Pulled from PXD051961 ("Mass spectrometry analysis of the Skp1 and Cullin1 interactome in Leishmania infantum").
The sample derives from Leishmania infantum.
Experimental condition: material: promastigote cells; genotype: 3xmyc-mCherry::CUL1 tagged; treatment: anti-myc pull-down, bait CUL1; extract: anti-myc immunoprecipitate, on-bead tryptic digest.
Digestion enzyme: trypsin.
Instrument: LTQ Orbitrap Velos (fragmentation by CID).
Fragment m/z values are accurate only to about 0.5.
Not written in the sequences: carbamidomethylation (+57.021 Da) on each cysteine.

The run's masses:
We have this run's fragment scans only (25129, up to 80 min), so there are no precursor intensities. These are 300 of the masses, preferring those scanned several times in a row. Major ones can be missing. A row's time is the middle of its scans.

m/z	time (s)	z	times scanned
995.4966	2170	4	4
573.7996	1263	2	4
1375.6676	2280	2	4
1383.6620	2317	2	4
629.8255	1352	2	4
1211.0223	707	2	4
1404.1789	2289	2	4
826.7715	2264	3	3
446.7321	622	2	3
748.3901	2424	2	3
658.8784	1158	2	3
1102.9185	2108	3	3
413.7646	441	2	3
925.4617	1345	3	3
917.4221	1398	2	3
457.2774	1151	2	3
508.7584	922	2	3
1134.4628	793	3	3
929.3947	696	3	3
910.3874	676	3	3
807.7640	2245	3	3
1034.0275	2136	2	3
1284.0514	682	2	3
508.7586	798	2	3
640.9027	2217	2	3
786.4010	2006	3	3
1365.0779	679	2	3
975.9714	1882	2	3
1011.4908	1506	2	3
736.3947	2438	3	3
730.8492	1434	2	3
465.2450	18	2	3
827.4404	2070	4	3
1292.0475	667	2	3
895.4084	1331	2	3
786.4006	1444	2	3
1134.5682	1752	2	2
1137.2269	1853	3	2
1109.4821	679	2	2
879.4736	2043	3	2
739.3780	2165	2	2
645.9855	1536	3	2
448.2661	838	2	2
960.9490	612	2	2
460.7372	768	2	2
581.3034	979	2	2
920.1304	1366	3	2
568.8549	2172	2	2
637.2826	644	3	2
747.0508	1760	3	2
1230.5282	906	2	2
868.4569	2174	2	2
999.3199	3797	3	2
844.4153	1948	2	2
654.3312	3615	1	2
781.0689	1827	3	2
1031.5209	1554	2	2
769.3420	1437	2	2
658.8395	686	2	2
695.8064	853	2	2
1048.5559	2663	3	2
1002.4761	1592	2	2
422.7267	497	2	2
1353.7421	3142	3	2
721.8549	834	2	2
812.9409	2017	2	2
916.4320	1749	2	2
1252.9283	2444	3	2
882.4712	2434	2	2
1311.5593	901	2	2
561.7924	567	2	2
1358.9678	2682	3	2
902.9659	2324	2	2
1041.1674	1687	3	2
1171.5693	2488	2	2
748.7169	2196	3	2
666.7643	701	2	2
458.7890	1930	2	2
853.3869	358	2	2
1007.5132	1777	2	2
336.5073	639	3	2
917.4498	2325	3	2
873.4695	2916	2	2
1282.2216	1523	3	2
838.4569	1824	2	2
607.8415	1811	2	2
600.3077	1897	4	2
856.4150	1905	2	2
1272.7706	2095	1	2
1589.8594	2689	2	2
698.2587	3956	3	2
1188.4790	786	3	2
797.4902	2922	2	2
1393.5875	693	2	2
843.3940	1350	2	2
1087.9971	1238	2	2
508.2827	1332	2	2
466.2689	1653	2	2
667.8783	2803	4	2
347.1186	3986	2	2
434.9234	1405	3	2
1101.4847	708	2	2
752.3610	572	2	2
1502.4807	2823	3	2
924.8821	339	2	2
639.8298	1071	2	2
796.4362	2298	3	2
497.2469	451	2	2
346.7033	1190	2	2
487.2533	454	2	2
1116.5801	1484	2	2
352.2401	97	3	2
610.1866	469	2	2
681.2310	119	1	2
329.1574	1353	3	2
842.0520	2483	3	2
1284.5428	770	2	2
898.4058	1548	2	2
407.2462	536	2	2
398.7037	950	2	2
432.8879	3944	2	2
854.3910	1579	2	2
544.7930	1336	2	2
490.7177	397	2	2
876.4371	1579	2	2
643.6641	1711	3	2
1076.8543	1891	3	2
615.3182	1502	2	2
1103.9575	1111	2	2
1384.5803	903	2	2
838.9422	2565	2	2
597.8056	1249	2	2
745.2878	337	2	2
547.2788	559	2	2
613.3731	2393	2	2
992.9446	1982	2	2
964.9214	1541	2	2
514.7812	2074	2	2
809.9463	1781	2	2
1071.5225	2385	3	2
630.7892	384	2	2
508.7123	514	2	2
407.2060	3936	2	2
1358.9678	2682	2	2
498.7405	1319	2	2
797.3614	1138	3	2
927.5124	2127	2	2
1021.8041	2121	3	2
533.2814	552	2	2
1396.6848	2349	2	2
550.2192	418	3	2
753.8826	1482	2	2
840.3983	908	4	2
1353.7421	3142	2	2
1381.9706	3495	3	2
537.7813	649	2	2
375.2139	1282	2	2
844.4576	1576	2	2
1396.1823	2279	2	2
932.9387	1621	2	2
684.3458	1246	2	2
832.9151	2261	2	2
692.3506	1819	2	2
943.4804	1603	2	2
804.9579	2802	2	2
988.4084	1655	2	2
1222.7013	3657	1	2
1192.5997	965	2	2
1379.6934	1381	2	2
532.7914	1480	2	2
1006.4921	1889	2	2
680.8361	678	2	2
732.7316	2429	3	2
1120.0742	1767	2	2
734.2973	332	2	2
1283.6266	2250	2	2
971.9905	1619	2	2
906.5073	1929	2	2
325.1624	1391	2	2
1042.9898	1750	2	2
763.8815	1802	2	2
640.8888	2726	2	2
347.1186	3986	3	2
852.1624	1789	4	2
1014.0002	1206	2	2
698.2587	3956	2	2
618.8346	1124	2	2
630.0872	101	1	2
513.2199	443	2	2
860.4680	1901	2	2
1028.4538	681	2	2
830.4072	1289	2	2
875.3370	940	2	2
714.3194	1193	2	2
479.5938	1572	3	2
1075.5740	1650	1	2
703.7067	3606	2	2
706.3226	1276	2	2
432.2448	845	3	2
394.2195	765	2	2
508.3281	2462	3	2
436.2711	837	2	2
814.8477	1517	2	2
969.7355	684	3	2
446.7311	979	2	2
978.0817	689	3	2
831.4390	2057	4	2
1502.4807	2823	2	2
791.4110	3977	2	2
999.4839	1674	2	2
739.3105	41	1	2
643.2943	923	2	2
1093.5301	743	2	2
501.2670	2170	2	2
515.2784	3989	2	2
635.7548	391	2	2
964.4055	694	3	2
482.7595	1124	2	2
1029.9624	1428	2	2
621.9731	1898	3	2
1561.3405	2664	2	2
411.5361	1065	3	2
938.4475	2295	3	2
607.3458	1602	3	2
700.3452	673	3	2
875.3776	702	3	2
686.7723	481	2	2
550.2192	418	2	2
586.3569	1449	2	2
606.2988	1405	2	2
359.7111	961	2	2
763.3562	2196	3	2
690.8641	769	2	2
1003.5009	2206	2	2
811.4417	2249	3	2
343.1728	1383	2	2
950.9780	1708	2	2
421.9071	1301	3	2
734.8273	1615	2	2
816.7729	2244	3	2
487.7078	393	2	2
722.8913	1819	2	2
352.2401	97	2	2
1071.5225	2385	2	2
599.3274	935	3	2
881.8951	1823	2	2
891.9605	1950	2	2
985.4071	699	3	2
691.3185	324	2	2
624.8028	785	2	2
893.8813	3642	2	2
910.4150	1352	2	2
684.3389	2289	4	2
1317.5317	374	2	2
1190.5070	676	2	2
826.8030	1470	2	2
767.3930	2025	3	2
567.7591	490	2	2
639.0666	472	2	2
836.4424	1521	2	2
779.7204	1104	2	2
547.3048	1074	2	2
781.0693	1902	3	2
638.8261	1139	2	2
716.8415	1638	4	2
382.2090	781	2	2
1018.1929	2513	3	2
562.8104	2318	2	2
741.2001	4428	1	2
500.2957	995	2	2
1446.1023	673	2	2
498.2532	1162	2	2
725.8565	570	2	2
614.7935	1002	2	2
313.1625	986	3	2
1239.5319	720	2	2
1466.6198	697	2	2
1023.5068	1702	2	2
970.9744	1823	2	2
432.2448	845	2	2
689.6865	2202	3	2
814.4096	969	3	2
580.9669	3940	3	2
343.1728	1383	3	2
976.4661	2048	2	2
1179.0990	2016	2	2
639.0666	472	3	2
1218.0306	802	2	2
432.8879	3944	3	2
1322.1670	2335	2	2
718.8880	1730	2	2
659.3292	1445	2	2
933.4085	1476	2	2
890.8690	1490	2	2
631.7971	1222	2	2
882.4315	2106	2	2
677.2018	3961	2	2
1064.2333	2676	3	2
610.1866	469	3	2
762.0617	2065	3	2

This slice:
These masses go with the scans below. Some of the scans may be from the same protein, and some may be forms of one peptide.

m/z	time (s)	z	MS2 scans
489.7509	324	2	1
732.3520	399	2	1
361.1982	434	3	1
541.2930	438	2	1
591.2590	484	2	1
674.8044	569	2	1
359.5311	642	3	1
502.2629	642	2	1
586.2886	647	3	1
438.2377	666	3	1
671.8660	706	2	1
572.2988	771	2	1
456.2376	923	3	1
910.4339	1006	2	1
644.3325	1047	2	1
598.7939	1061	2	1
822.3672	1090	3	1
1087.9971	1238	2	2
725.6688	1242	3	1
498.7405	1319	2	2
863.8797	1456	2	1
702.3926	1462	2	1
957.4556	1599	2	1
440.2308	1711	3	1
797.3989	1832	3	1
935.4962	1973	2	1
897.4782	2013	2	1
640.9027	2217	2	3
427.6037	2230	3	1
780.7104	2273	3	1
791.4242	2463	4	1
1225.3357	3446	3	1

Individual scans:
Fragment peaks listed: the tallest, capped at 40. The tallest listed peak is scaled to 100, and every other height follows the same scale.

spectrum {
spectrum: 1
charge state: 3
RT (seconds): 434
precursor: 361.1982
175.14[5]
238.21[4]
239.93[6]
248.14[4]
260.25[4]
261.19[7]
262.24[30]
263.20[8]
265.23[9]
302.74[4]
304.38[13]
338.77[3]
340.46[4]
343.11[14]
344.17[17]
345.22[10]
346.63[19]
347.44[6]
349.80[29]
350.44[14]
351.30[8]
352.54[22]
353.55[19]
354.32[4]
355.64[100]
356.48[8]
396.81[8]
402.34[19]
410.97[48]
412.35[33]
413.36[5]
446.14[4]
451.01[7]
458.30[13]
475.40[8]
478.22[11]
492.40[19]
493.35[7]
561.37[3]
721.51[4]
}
What each peak is: y1 at 175.14 | y2 at 262.24 | y4 at 475.40 | y4^2 at 238.21 | y5^2 at 302.74 | b3 at 350.44 | b4 at 478.22 | b4^2 at 239.93 | b5^2 at 304.38 | b6 at 721.51 | b7^2 at 410.97 | y4-NH3 at 458.30 | b6-H2O^2 at 352.54 | precursor-H2O^3 at 355.64
Assignment: LHVQENVSR
Match probability: 95%
From: Sodium stibogluconate resistance protein, putative (LinJ_31_3400, A4I6I2)

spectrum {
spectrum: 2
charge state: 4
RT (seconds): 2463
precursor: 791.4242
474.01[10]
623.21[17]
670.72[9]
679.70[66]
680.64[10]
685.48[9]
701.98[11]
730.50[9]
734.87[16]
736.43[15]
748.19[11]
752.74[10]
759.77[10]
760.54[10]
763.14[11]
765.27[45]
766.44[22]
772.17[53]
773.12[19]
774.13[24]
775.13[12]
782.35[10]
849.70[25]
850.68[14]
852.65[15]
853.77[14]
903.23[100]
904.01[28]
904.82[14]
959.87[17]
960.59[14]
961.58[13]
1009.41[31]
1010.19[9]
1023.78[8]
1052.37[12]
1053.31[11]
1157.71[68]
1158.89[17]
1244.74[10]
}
What each peak is: y19^2 at 1052.37 | y21^2 at 1157.71 | b8 at 736.43 | b9 at 849.70 | b13 at 1244.74 | b20^2 at 1009.41 | b14^2 or y12^2 at 679.70 | y7 or y21^3 at 772.17 | b18^2 or y16^2 at 903.23 | y17^2 or b19^2 at 959.87 | b9 isotope at 850.68
Assignment: APLAIGNVLPLGQITEGCIVCN(+0.98)VEAKPGDR
Match probability: 85%
Not ruled out: other (prob. 15%)
From: Putative 60S ribosomal protein L2 (LINJ_32_4050, A4I8K8)

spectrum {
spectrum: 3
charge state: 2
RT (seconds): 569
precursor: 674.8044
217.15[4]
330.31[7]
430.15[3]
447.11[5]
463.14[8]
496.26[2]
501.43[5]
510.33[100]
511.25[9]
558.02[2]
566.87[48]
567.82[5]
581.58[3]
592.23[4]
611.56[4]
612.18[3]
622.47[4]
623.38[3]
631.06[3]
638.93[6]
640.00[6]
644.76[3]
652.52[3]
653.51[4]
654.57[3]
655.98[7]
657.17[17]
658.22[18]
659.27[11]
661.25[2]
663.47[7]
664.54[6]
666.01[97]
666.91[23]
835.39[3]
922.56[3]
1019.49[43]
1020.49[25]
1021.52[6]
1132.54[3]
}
What each peak is: y5 at 592.23 | y6 at 663.47 | y8 at 835.39 | y9 at 922.56 | y10 at 1019.49 | y10^2 at 510.33 | y11 at 1132.54 | y11^2 at 566.87 | b2 at 217.15 | b3 at 330.31 | b5-H2O at 496.26 | a7 at 658.22 | precursor-H2O^2 at 666.01 | y10 isotope at 1020.49
Assignment: SELPSGDASESNR
Match probability: 99%
From: Carbamoyl phosphate synthase arginine-specific large chain (LINF_160011200, A0A6L0WXK5)

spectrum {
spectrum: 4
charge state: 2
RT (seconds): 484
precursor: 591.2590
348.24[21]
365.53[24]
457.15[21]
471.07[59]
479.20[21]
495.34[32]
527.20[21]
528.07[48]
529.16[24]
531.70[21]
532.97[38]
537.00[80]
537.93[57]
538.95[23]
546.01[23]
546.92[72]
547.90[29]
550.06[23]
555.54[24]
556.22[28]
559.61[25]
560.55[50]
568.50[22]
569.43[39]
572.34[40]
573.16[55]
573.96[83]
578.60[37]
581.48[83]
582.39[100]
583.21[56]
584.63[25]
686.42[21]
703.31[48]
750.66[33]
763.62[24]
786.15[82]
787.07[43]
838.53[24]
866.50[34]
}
What each peak is: y6 at 703.31 | y7 at 866.50 | b4 at 479.20 | b5 at 550.06 | precursor-H2O^2 at 582.39
Assignment: DEAYAEEQAR
Match probability: 90%
From: Cilia- and flagella-associated protein 45 (LINF_100018800, A0A6L0WKN5)

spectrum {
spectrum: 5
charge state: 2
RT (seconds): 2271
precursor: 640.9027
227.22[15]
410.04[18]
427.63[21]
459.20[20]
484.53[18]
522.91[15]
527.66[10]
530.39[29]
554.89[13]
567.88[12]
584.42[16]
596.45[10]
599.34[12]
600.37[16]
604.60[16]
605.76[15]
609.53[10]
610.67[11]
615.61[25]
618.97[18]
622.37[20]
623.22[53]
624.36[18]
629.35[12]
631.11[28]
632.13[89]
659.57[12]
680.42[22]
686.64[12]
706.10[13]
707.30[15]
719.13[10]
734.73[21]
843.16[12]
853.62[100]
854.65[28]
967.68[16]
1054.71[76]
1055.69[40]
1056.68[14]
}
What each peak is: y5 at 459.20 | y6 at 530.39 | y9 at 853.62 | y9^2 at 427.63 | y10 at 967.68 | y10^2 at 484.53 | y11 at 1054.71 | y12^2 at 584.42 | b2 at 227.22 | precursor-H2O^2 at 632.13 | y9 isotope at 854.65 | y11 isotope at 1055.69
Assignment: LLSNPILAAIGAK
Match probability: 99%
From: 9,11-endoperoxide prostaglandin H2 reductase (LINF_310029700, A0A6L0XW33)

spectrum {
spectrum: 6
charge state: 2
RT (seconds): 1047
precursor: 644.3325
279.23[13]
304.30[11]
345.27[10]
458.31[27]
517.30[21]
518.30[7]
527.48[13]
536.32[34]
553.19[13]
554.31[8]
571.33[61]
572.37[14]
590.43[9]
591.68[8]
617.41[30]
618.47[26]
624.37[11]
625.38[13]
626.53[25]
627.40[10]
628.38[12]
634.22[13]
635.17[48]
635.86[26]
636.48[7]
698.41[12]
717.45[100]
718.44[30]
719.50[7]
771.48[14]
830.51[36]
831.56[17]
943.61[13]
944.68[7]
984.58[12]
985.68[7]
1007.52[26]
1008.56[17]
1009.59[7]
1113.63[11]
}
What each peak is: y2 at 304.30 | y4 at 517.30 | y6 at 717.45 | y7 at 830.51 | y8 at 943.61 | y9^2 at 536.32 | b3 at 345.27 | b4 at 458.31 | b5 at 571.33 | b7 at 771.48 | b9 at 984.58 | b10 at 1113.63 | y5-H2O at 628.38 | y9-H2O^2 at 527.48 | b6-H2O at 624.37 | b6-NH3 at 625.38 | precursor-H2O^2 at 635.17 | y4 isotope at 518.30 | b5 isotope at 572.37 | y6 isotope at 718.44 | y7 isotope at 831.56 | y8 isotope at 944.68 | b9 isotope at 985.68
Assignment: SEQLIAENVER
Match probability: 99%
From: Paraflagellar rod protein 2C (LINJ_16_1510, A0A381MH18)

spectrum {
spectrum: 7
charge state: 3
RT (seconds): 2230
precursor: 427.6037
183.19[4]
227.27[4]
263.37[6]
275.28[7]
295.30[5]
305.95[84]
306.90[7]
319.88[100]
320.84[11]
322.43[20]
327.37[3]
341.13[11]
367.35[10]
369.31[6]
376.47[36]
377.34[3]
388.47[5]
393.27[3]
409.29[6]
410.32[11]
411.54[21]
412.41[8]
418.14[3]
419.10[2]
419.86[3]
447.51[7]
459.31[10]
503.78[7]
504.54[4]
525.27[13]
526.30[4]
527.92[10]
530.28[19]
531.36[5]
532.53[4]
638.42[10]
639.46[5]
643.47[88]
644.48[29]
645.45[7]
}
Same neutral mass as scan 5, in a different charge state. Shared peaks include scan 5's b2, y5 and y6.
What each peak is: y3 at 275.28 | y5 at 459.31 | y6 at 530.28 | y7 at 643.47 | y7^2 at 322.43 | y11^2 at 527.92 | b2 at 227.27 | b5 at 525.27 | b6 at 638.42 | b6^2 at 319.88 | b7^2 at 376.47 | b4-H2O at 410.32 | b7-H2O^2 at 367.35 | b5 isotope at 526.30 | y6 isotope at 531.36 | b6 isotope at 639.46 | y7 isotope at 644.48
Assignment: LLSNPILAAIGAK
Match probability: 99%
From: 9,11-endoperoxide prostaglandin H2 reductase (LINF_310029700, A0A6L0XW33)

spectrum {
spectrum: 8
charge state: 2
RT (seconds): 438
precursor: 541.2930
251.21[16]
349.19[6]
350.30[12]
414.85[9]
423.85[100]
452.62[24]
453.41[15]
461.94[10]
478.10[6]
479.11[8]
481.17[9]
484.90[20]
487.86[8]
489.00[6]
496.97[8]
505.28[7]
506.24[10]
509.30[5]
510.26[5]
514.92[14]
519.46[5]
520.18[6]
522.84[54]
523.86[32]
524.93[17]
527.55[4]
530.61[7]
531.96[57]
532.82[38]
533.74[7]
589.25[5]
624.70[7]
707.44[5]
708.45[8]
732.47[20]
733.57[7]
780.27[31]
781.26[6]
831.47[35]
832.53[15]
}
What each peak is: y6 at 732.47 | y7 at 831.47 | y8^2 at 484.90 | b2 at 251.21 | b3 at 350.30 | b5-H2O at 589.25 | precursor-H2O^2 at 531.96 | y6 isotope at 733.57 | y7 isotope at 832.53
Assignment: LHVQENVSR
Match probability: 95%
From: Sodium stibogluconate resistance protein, putative (LinJ_31_3400, A4I6I2)

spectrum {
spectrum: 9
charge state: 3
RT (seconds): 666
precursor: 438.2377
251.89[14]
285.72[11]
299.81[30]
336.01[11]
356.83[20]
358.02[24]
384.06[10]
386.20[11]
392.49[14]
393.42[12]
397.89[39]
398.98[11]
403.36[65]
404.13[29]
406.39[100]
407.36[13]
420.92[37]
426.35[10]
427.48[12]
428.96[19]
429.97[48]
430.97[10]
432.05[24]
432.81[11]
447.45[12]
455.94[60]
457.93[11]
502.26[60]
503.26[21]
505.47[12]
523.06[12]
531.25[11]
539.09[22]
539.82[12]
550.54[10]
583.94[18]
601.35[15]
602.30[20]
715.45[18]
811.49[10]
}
What each peak is: y3 at 403.36 | y4 at 502.26 | y4^2 at 251.89 | y5 at 601.35 | y6 at 715.45 | b5^2 at 299.81 | b6^2 at 356.83 | b7 at 811.49 | b7^2 at 406.39 | b8^2 at 455.94 | b9^2 at 505.47 | y3-NH3 at 386.20 | y4 isotope at 503.26
Assignment: TRNPENVVVER
Match probability: 99%
From: Alba_-_putative (LINF_340031800, A0A6L0XNY9)

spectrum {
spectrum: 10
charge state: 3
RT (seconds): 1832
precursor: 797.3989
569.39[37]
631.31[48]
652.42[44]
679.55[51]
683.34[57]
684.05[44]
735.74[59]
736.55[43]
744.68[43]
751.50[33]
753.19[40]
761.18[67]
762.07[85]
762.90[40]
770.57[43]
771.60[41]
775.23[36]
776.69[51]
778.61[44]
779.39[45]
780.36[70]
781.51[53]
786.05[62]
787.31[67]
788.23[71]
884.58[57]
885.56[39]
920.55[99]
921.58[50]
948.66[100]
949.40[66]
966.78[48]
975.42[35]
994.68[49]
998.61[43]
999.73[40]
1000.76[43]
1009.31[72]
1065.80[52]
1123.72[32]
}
What each peak is: nothing assigned
Assignment: none found

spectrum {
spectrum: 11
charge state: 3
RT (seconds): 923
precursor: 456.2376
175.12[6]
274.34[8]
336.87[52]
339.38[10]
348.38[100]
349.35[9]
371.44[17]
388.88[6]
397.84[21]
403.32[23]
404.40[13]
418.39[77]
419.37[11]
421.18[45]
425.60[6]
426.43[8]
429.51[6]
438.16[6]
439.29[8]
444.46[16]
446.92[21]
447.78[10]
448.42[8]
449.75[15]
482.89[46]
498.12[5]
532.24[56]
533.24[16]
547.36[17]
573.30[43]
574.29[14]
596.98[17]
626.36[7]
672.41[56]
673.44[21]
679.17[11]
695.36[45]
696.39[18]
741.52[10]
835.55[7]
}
What each peak is: y1 at 175.12 | y2 at 274.34 | y3 at 403.32 | y4 at 532.24 | y5 at 695.36 | y5^2 at 348.38 | y6^2 at 397.84 | b5 at 573.30 | b6 at 672.41 | b6^2 at 336.87 | b7 at 835.55 | b7^2 at 418.39 | b8^2 at 482.89 | b9^2 at 547.36 | y6-H2O^2 at 388.88 | y5-H2O^2 or b3-H2O at 339.38 | b10^2 or y10-H2O^2 at 596.98 | y4 isotope at 533.24 | b5 isotope at 574.29 | b6 isotope at 673.44 | y5 isotope at 696.39
Assignment: RISSEVYEEVR
Match probability: 99%
From: Histone H4 (LINF_150005000, A0A6L0X1D9)

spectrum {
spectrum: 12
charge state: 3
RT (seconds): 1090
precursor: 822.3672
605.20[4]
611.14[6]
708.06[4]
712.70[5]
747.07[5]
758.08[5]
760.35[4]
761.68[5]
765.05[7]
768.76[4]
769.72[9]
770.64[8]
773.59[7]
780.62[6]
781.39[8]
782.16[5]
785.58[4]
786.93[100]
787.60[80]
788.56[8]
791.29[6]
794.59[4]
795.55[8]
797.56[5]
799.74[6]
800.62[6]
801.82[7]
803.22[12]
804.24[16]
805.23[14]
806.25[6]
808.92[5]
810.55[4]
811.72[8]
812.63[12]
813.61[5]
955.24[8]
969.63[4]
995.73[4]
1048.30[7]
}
What each peak is: nothing assigned
Assignment: not identified

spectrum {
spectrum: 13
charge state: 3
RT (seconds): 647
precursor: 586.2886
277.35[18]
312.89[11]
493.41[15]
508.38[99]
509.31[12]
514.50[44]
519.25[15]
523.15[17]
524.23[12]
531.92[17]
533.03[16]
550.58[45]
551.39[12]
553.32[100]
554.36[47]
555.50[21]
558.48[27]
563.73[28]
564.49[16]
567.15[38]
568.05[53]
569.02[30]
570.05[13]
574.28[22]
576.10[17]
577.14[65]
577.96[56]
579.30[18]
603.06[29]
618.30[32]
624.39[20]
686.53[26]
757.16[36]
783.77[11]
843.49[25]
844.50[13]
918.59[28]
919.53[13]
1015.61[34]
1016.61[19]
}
What each peak is: y5 at 553.32 | y5^2 at 277.35 | y6 at 624.39 | y6^2 at 312.89 | y15^2 at 686.53 | b13^2 at 531.92 | b14^2 at 567.15 | b15^2 at 603.06 | b14-H2O^2 at 558.48 | y5 isotope at 554.36
Assignment: GSAAVHVPGDGGGAAPGSHR
Match probability: 90%
From: Sodium stibogluconate resistance protein, putative (LinJ_31_3400, A4I6I2)

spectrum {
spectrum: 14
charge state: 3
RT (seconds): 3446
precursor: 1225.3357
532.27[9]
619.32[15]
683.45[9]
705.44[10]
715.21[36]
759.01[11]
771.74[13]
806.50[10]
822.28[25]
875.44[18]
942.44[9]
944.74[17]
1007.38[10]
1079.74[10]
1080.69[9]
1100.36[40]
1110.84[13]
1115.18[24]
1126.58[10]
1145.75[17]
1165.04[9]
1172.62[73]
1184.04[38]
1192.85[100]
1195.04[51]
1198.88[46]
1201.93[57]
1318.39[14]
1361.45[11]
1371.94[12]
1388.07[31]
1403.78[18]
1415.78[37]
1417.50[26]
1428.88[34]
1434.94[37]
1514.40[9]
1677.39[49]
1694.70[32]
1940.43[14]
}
What each peak is: nothing assigned
Assignment: no confident match

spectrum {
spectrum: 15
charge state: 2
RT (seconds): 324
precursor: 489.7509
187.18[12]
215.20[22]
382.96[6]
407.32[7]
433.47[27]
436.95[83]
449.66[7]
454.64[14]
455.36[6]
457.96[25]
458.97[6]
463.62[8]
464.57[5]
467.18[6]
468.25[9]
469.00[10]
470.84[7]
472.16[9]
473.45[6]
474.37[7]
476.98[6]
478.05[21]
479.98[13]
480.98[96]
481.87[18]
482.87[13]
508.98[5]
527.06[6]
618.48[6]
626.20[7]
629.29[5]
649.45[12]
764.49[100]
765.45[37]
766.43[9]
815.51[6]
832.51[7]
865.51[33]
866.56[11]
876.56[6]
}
What each peak is: y3 at 407.32 | y5 at 649.45 | y6 at 764.49 | y6^2 at 382.96 | y7 at 865.51 | y7^2 at 433.47 | b2 at 215.20 | b7 at 832.51 | b7-NH3 at 815.51 | a2 at 187.18 | precursor-H2O^2 at 480.98 | y6 isotope at 765.45 | y7 isotope at 866.56
Assignment: ITDNQM(+15.99)IK
Match probability: 99%
From: Putative 60S ribosomal protein L7 (LINJ_26_0150, A4I1V4)

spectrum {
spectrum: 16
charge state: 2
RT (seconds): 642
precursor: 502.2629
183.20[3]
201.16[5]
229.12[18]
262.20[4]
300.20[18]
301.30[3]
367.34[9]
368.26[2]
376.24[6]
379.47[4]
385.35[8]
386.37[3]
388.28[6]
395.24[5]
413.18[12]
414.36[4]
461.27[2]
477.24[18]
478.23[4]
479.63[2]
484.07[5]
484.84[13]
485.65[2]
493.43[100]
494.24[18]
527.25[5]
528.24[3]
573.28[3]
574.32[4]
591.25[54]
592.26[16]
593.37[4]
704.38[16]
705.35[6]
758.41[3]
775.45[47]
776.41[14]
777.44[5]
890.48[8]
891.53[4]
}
What each peak is: y2 at 262.20 | y3 at 376.24 | y4 at 477.24 | y5 at 591.25 | y6 at 704.38 | y7 at 775.45 | y7^2 at 388.28 | y8 at 890.48 | b2 at 229.12 | b3 at 300.20 | b4 at 413.18 | b5 at 527.25 | y5-H2O at 573.28 | y5-NH3 at 574.32 | y7-NH3 at 758.41 | b4-H2O at 395.24 | a2 at 201.16 | a4 at 385.35 | precursor-H2O^2 at 493.43 | b4 isotope at 414.36 | y4 isotope at 478.23 | y5 isotope at 592.26 | y6 isotope at 705.35 | y7 isotope at 776.41 | y8 isotope at 891.53
Assignment: IDALNTNSR
Match probability: 99%
From: 9,11-endoperoxide prostaglandin H2 reductase (LINF_310029700, A0A6L0XW33)

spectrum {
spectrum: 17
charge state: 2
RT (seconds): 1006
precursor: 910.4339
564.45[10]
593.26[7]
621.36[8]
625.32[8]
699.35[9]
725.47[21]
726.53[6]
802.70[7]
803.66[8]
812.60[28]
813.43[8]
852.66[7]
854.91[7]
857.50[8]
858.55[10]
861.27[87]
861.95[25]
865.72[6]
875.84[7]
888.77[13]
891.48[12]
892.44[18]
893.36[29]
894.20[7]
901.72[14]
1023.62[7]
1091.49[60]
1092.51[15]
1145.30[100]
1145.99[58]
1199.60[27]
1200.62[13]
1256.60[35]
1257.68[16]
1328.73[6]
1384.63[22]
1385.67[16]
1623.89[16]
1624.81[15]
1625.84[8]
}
What each peak is: y5 at 625.32 | y10 at 1199.60 | y11 at 1256.60 | y13 at 1384.63 | y16 at 1623.89 | y16^2 at 812.60 | y17^2 at 861.27 | b7 at 564.45 | b8 at 621.36 | y16-H2O^2 at 803.66 | a8 at 593.26 | precursor-H2O^2 at 901.72 | y10 isotope at 1200.62 | y11 isotope at 1257.68 | y13 isotope at 1385.67 | y16 isotope at 1624.81
Assignment: VPPAAGAGPAYQDEYGTR
Match probability: 90%
From: Hypothetical_protein_-_conserved (LINF_050013800, A0A6L0WIK1)

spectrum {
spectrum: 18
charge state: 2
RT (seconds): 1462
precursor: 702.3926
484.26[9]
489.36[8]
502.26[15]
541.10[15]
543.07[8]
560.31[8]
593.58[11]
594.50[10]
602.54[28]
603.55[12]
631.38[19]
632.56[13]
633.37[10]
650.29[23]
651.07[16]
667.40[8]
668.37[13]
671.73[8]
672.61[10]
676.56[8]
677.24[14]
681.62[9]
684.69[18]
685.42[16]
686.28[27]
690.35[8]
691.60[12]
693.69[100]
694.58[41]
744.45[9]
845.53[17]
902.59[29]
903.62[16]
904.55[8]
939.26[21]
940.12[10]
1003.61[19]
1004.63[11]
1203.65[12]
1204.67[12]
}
What each peak is: y6 at 631.38 | y7 at 744.45 | y8 at 845.53 | y9 at 902.59 | y10 at 1003.61 | y12 at 1203.65 | y12^2 at 602.54 | b5 at 502.26 | b5-H2O at 484.26 | precursor-H2O^2 at 693.69 | y9 isotope at 903.62 | y10 isotope at 1004.63
Assignment: TVSLTGTIDNGVVK
Match probability: 90%
From: Paraflagellar rod protein 2C (LINJ_16_1510, A0A381MH18)

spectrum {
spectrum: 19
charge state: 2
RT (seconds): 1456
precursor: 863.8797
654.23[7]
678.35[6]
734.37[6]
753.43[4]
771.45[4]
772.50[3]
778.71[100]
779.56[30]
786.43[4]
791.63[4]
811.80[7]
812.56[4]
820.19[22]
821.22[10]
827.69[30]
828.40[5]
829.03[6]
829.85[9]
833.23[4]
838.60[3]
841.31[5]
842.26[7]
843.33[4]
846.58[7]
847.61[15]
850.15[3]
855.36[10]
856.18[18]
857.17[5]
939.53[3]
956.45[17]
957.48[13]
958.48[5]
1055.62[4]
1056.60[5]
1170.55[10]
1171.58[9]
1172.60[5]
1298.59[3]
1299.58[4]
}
What each peak is: y5 at 678.35 | y6 at 841.31 | y7 at 956.45 | y8 at 1055.62 | y9 at 1170.55 | y10 at 1298.59 | b7 at 771.45 | y7-NH3 at 939.53 | b6-H2O at 654.23 | b7-H2O at 753.43 | y7 isotope at 957.48 | y9 isotope at 1171.58
Assignment: ELDAQDVDYCELEK
Match probability: 90%
From: Hypothetical_protein_-_conserved (LINF_300037800, A0A6L0XK22)

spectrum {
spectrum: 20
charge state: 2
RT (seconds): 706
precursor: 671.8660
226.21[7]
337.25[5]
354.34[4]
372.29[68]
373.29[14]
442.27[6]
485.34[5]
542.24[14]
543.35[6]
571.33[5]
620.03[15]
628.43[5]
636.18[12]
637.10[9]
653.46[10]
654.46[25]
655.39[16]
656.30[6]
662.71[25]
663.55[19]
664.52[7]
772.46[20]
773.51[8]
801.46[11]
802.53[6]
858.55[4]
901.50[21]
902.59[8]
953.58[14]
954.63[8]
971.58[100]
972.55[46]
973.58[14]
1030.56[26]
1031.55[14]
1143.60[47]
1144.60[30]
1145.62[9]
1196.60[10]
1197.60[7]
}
What each peak is: y3 at 372.29 | y4 at 485.34 | y5 at 542.24 | y7 at 772.46 | y8 at 901.50 | y9 at 1030.56 | y10 at 1143.60 | b4 at 442.27 | b5 at 571.33 | b7 at 801.46 | b8 at 858.55 | b9 at 971.58 | b11 at 1196.60 | y3-H2O at 354.34 | y6-H2O at 653.46 | b9-H2O at 953.58 | b6-H2O or y6-NH3 at 654.46 | precursor-H2O^2 at 662.71 | y3 isotope at 373.29 | b7 isotope at 802.53 | y8 isotope at 902.59 | b9 isotope at 972.55 | y9 isotope at 1031.55 | y10 isotope at 1144.60 | b11 isotope at 1197.60
Assignment: AKLEETEGIPQK
Match probability: 99%
From: Ubiquitin-like_protein (LINF_340026400, A0A6L0XQB1)

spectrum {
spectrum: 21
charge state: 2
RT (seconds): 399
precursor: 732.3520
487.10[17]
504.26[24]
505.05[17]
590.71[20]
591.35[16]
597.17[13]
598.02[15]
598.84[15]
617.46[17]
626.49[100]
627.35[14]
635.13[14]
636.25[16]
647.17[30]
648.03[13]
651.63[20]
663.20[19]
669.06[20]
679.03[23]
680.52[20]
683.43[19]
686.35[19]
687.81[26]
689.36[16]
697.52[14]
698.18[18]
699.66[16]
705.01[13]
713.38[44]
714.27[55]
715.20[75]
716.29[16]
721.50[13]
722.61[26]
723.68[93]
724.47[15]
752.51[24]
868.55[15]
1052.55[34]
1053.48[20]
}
What each peak is: y6 at 651.63 | y7 at 752.51 | y10 at 1052.55 | y12^2 at 626.49 | precursor-H2O^2 at 723.68 | y10 isotope at 1053.48
Assignment: VLAQGQDTSACASR
Match probability: 90%
From: Hypothetical_protein_-_conserved (LINF_330011300, A0A6L0XMQ7)

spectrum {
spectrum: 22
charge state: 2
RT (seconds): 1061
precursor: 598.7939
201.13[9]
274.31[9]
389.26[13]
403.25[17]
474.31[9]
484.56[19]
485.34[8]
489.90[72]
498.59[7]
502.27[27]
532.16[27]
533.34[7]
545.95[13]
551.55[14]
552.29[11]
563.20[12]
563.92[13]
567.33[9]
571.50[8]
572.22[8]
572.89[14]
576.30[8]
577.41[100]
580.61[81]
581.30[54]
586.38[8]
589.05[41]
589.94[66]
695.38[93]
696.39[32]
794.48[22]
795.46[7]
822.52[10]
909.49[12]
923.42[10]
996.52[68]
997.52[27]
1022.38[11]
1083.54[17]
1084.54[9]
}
What each peak is: y2 at 274.31 | y5 at 695.38 | y6 at 794.48 | y7 at 909.49 | y8 at 996.52 | y8^2 at 498.59 | y9 at 1083.54 | b2 at 201.13 | b5 at 502.27 | b8 at 923.42 | b9 at 1022.38 | y8-H2O^2 at 489.90 | a5 at 474.31 | b4 or y3 at 403.25 | precursor-H2O^2 at 589.94 | y5 isotope at 696.39 | y6 isotope at 795.46 | y8 isotope at 997.52 | y9 isotope at 1084.54
Assignment: ISSDVYEEVR
Match probability: 99%
From: a variant or close relative of Histone H4 (LINF_150005000, A0A6L0X1D9)

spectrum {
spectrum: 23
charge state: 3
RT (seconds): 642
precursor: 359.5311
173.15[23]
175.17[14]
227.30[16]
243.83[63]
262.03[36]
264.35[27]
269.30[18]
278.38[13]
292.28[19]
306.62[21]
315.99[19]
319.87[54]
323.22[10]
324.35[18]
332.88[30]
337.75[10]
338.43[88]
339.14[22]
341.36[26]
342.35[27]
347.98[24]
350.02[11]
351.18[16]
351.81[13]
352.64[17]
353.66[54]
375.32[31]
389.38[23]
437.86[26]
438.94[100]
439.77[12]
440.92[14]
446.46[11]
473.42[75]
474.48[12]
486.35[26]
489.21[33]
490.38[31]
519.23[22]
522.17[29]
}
What each peak is: nothing assigned
Assignment: no reliable match

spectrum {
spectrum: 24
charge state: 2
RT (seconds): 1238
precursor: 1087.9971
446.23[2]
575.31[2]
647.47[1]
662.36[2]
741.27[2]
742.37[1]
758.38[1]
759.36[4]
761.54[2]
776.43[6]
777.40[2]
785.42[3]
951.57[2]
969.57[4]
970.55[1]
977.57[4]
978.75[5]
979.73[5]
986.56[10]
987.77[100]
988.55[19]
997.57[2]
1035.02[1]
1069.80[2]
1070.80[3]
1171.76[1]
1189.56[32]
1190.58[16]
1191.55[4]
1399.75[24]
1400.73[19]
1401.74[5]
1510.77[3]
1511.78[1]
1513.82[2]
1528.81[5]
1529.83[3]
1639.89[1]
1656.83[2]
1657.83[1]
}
What each peak is: y5 at 662.36 | y6 at 761.54 | y8 at 977.57 | y10 at 1189.56 | y12 at 1399.75 | y13 at 1528.81 | y14 at 1656.83 | y17^2 at 987.77 | b7 at 776.43 | b9 at 986.56 | b14 at 1513.82 | y13-H2O at 1510.77 | y17-H2O^2 at 978.75 | b7-H2O at 758.38 | b7-NH3 at 759.36 | b9-NH3 at 969.57 | b7 isotope at 777.40 | b9-NH3 isotope at 970.55 | y10 isotope at 1190.58 | y12 isotope at 1400.73 | y13 isotope at 1529.83 | y14 isotope at 1657.83
Assignment: SNPGYQEPIPDSEVTEQER
Match probability: 90%
From: Alba_-_putative (LINF_340031800, A0A6L0XNY9)

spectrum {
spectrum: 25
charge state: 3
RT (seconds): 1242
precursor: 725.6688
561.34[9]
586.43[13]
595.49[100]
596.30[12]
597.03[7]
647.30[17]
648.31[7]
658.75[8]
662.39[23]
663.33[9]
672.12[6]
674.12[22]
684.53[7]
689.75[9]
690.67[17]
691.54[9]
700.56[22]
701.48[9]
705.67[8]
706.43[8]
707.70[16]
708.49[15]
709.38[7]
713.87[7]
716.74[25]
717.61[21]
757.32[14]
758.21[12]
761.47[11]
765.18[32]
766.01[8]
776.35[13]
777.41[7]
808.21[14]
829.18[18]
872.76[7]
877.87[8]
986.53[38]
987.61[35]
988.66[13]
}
The same neutral mass as scan 24, in a different charge state and at about the same time. The peaks in common include scan 24's b7, b9, y5 and y6.
What each peak is: y4 at 561.34 | y5 at 662.39 | y6 at 761.47 | y10^2 at 595.49 | y12^2 at 700.56 | y13^2 at 765.18 | y14^2 at 829.18 | b6 at 647.30 | b7 at 776.35 | b9 at 986.53 | b14^2 at 757.32 | b15^2 at 808.21 | b6 isotope at 648.31 | y5 isotope at 663.33 | b7 isotope at 777.41
Assignment: SNPGYQEPIPDSEVTEQER
Match probability: 90%
From: Alba_-_putative (LINF_340031800, A0A6L0XNY9)

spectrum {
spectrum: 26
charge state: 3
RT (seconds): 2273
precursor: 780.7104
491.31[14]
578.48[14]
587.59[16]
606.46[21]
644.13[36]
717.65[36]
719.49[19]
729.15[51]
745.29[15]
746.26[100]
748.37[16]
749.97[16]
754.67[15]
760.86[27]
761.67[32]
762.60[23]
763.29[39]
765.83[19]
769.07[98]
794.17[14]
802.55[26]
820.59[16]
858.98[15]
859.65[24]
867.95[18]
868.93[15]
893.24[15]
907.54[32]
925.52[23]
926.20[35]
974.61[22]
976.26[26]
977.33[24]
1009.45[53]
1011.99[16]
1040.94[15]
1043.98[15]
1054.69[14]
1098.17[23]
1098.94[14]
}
What each peak is: y4 at 491.31 | y5 at 606.46 | y6 at 719.49 | y7 at 820.59 | y8 at 907.54 | y9 at 1054.69 | b11^2 at 587.59 | b12^2 at 644.13 | b13^2 at 717.65 | b14^2 at 760.86 | b16^2 at 867.95 | b17^2 at 925.52 | b18^2 at 976.26 | b11-H2O^2 at 578.48 | y7-H2O or b15-H2O^2 at 802.55
Assignment: KDALSDEEVDALFSTLDTENK
Match probability: 90%
From: I/6_autoantigen-like_protein (LINF_220020700, A0A6L0XF94)

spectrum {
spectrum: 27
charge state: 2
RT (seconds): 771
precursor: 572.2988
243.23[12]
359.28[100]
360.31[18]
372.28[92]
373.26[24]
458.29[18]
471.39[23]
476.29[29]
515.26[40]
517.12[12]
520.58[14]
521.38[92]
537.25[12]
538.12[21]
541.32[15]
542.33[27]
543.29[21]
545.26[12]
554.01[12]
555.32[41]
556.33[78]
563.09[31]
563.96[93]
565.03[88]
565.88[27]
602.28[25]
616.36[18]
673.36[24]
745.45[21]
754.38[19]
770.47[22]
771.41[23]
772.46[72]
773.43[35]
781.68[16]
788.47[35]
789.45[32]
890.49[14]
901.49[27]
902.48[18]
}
Relative to scan 20, this peptide measures about 199.13 Da lighter. Recurring here: that scan's y3, y5, y7 and y8. Shifted by that mass: that scan's b4 to 243.23 (b2 here), b7 to 602.28 (b5 here).
What each peak is: y3 at 372.28 | y5 at 542.33 | y7 at 772.46 | y8 at 901.49 | b2 at 243.23 | b5 at 602.28 | b7-H2O at 754.38 | precursor-H2O^2 at 563.09 | y3 isotope at 373.26 | y7 isotope at 773.43 | y8 isotope at 902.48
Assignment: LEETEGIPQK
Match probability: 98%
From: Ubiquitin-like_protein (LINF_340026400, A0A6L0XQB1)

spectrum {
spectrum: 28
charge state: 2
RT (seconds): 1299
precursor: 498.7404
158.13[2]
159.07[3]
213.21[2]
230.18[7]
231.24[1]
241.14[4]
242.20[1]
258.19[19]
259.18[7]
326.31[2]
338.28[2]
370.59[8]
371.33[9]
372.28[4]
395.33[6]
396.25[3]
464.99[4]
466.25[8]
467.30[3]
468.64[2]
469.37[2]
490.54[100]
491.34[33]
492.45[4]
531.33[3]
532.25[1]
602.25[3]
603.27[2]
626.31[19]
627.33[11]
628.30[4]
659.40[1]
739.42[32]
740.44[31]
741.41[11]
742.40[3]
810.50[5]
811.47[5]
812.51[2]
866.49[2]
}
What each peak is: y2 at 338.28 | y3 at 395.33 | y4 at 466.25 | y5 at 626.31 | y6 at 739.42 | y7 at 810.50 | b2 at 258.19 | b3 at 371.33 | b4 at 531.33 | b5 at 602.25 | b6 at 659.40 | y1-NH3 at 158.13 | b2-NH3 at 241.14 | a2 at 230.18 | y4 isotope at 467.30
Assignment: WALCAGYR
Match probability: 99%
From: 9,11-endoperoxide prostaglandin H2 reductase (LINF_310029700, A0A6L0XW33)

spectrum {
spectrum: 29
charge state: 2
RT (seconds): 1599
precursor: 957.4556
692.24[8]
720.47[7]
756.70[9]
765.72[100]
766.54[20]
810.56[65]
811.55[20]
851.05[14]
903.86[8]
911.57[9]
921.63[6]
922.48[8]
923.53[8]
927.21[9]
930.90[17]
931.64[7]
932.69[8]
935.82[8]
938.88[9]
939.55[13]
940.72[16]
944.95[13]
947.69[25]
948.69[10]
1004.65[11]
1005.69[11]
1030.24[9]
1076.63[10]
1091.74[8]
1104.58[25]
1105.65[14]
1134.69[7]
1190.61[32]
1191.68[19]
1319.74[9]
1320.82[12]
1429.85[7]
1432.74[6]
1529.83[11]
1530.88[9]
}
What each peak is: y6 at 810.56 | y7 at 947.69 | y8 at 1004.65 | y10 at 1190.61 | y11 at 1319.74 | y12 at 1432.74 | y13 at 1529.83 | y13^2 at 765.72 | b11 at 1104.58 | b14 at 1429.85 | a10 at 939.55 | a11 at 1076.63 | y6 isotope at 811.55 | b11 isotope at 1105.65 | y10 isotope at 1191.68 | y13 isotope at 1530.88
Assignment: (-17.03)-QSSVPLEGEGHPEVFYR
Match probability: 99%
From: Sodium stibogluconate resistance protein, putative (LinJ_31_3400, A4I6I2)

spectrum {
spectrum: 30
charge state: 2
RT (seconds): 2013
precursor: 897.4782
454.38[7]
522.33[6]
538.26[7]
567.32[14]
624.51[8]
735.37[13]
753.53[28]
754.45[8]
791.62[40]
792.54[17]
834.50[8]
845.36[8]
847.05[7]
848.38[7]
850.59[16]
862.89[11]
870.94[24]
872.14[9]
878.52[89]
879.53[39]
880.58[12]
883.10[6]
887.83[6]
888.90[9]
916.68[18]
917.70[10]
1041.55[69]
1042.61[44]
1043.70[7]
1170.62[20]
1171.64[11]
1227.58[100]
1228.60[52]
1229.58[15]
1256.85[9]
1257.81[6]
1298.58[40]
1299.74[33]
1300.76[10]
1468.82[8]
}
What each peak is: y4 at 538.26 | y7 at 878.52 | y8 at 1041.55 | y9 at 1170.62 | y10 at 1227.58 | y11 at 1298.58 | y13 at 1468.82 | y14^2 at 791.62 | b6 at 567.32 | b7 at 624.51 | b8 at 753.53 | b9 at 916.68 | b12 at 1256.85 | b8 isotope at 754.45 | y7 isotope at 879.53 | b9 isotope at 917.70 | y8 isotope at 1042.61 | y9 isotope at 1171.64 | y10 isotope at 1228.60 | b12 isotope at 1257.81 | y11 isotope at 1299.74
Assignment: LVLGLAGEYPNEYLSR
Match probability: 99%
From: Sodium stibogluconate resistance protein, putative (LinJ_31_3400, A4I6I2)

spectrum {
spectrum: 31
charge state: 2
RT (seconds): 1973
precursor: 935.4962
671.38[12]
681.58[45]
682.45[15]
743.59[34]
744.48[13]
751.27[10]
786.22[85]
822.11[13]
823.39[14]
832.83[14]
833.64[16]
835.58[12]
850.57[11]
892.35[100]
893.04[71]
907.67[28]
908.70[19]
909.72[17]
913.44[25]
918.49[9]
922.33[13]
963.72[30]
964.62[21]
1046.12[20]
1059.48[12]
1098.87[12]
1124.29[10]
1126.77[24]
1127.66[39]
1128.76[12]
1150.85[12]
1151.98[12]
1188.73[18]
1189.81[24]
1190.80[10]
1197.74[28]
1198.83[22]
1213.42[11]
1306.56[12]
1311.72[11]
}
What each peak is: y7 at 743.59 | y9 at 963.72 | y10 at 1126.77 | y11 at 1197.74 | y14^2 at 786.22 | y15^2 at 850.57 | b7 at 744.48 | b8 at 907.67 | b10 at 1127.66 | b12 at 1311.72 | b8 isotope at 908.70 | b10 isotope at 1128.76 | y11 isotope at 1198.83
Assignment: AVEPYIAYGYPSLATVR
Match probability: 99%
From: Putative 60S ribosomal protein L7 (LINJ_26_0150, A4I1V4)

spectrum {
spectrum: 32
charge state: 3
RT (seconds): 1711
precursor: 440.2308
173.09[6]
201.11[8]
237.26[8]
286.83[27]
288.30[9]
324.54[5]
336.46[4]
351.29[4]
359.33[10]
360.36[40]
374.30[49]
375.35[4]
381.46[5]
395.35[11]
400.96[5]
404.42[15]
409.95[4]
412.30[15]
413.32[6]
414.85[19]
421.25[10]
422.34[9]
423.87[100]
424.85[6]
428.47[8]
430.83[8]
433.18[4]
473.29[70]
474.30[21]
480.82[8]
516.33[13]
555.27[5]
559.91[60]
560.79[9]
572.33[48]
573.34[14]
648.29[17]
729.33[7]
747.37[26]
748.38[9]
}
What each peak is: y2 at 288.30 | y3 at 359.33 | y4 at 473.29 | y4^2 at 237.26 | y5 at 572.33 | y5^2 at 286.83 | y6^2 at 336.46 | y10^2 at 559.91 | b2 at 201.11 | b6 at 648.29 | b7 at 747.37 | b7^2 at 374.30 | b8^2 at 423.87 | b9^2 at 480.82 | b10^2 at 516.33 | y5-NH3 at 555.27 | b7-H2O at 729.33 | b8-H2O^2 at 414.85 | a2 at 173.09 | y4 isotope at 474.30 | y5 isotope at 573.34 | b7 isotope at 748.38
Assignment: TVTACDVVNALR
Match probability: 99%
From: Histone H4 (LINF_150005000, A0A6L0X1D9)

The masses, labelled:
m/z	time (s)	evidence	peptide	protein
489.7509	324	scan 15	ITDNQM(+15.99)IK	Putative 60S ribosomal protein L7 (A4I1V4)
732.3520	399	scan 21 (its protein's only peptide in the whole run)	VLAQGQDTSACASR	Hypothetical_protein_-_conserved (A0A6L0XMQ7) (rests on one peptide)
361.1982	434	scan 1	LHVQENVSR	Sodium stibogluconate resistance protein, putative (A4I6I2)
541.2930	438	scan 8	LHVQENVSR	Sodium stibogluconate resistance protein, putative (A4I6I2)
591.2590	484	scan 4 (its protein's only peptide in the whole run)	DEAYAEEQAR	Cilia- and flagella-associated protein 45 (A0A6L0WKN5) (rests on one peptide)
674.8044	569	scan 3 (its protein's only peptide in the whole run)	SELPSGDASESNR	Carbamoyl phosphate synthase arginine-specific large chain (A0A6L0WXK5) (rests on one peptide)
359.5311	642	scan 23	unknown	-
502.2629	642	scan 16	IDALNTNSR	9,11-endoperoxide prostaglandin H2 reductase (A0A6L0XW33)
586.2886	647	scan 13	GSAAVHVPGDGGGAAPGSHR	Sodium stibogluconate resistance protein, putative (A4I6I2)
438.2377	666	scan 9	TRNPENVVVER	Alba_-_putative (A0A6L0XNY9)
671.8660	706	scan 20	AKLEETEGIPQK	Ubiquitin-like_protein (A0A6L0XQB1)
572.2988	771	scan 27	LEETEGIPQK	Ubiquitin-like_protein (A0A6L0XQB1)
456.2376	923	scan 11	RISSEVYEEVR	Histone H4 (A0A6L0X1D9)
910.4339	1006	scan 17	VPPAAGAGPAYQDEYGTR	Hypothetical_protein_-_conserved (A0A6L0WIK1)
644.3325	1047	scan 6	SEQLIAENVER	Paraflagellar rod protein 2C (A0A381MH18)
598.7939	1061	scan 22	ISSDVYEEVR	a variant or close relative of Histone H4 (A0A6L0X1D9)
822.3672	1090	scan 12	unknown	-
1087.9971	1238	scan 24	SNPGYQEPIPDSEVTEQER	Alba_-_putative (A0A6L0XNY9)
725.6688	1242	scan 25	SNPGYQEPIPDSEVTEQER	Alba_-_putative (A0A6L0XNY9)
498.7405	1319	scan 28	WALCAGYR	9,11-endoperoxide prostaglandin H2 reductase (A0A6L0XW33)
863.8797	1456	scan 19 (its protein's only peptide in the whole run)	ELDAQDVDYCELEK	Hypothetical_protein_-_conserved (A0A6L0XK22) (rests on one peptide)
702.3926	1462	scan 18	TVSLTGTIDNGVVK	Paraflagellar rod protein 2C (A0A381MH18)
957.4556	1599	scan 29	(-17.03)-QSSVPLEGEGHPEVFYR	Sodium stibogluconate resistance protein, putative (A4I6I2)
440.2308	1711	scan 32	TVTACDVVNALR	Histone H4 (A0A6L0X1D9)
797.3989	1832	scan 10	unknown	-
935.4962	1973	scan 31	AVEPYIAYGYPSLATVR	Putative 60S ribosomal protein L7 (A4I1V4)
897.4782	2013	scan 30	LVLGLAGEYPNEYLSR	Sodium stibogluconate resistance protein, putative (A4I6I2)
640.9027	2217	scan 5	LLSNPILAAIGAK	9,11-endoperoxide prostaglandin H2 reductase (A0A6L0XW33)
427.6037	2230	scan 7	LLSNPILAAIGAK	9,11-endoperoxide prostaglandin H2 reductase (A0A6L0XW33)
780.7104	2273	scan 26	KDALSDEEVDALFSTLDTENK	I/6_autoantigen-like_protein (A0A6L0XF94)
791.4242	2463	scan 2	APLAIGNVLPLGQITEGCIVCN(+0.98)VEAKPGDR	Putative 60S ribosomal protein L2 (A4I8K8)
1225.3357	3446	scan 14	unknown	-

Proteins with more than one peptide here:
- Scans 1, 8, 13, 29 and 30: 4 peptides of Sodium stibogluconate resistance protein, putative (LinJ_31_3400, A4I6I2). These scans cover residues 44-60, 364-379, 446-454 and 531-550 of its 660 residues.
- Scans 5, 7, 16 and 28: 3 peptides of 9,11-endoperoxide prostaglandin H2 reductase (LINF_310029700, A0A6L0XW33). These scans cover residues 39-46, 205-217 and 266-274 of its 284 residues.
- Scans 6 and 18: 2 peptides of Paraflagellar rod protein 2C (LINJ_16_1510, A0A381MH18). These scans cover residues 142-155 and 325-335 of its 599 residues.
- Scans 9, 24 and 25: 2 peptides of Alba_-_putative (LINF_340031800, A0A6L0XNY9). These scans cover residues 108-118 and 135-153 of its 198 residues.
- Scans 11, 22 and 32: 3 peptides of Histone H4 (LINF_150005000, A0A6L0X1D9) or of its close relatives.
- Scans 15 and 31: 2 peptides of Putative 60S ribosomal protein L7 (LINJ_26_0150, A4I1V4). These scans cover residues 158-174 and 192-199 of its 271 residues.
- Scans 20 and 27: 2 peptides of Ubiquitin-like_protein (LINF_340026400, A0A6L0XQB1). These scans cover residues 31-42 of its 80 residues.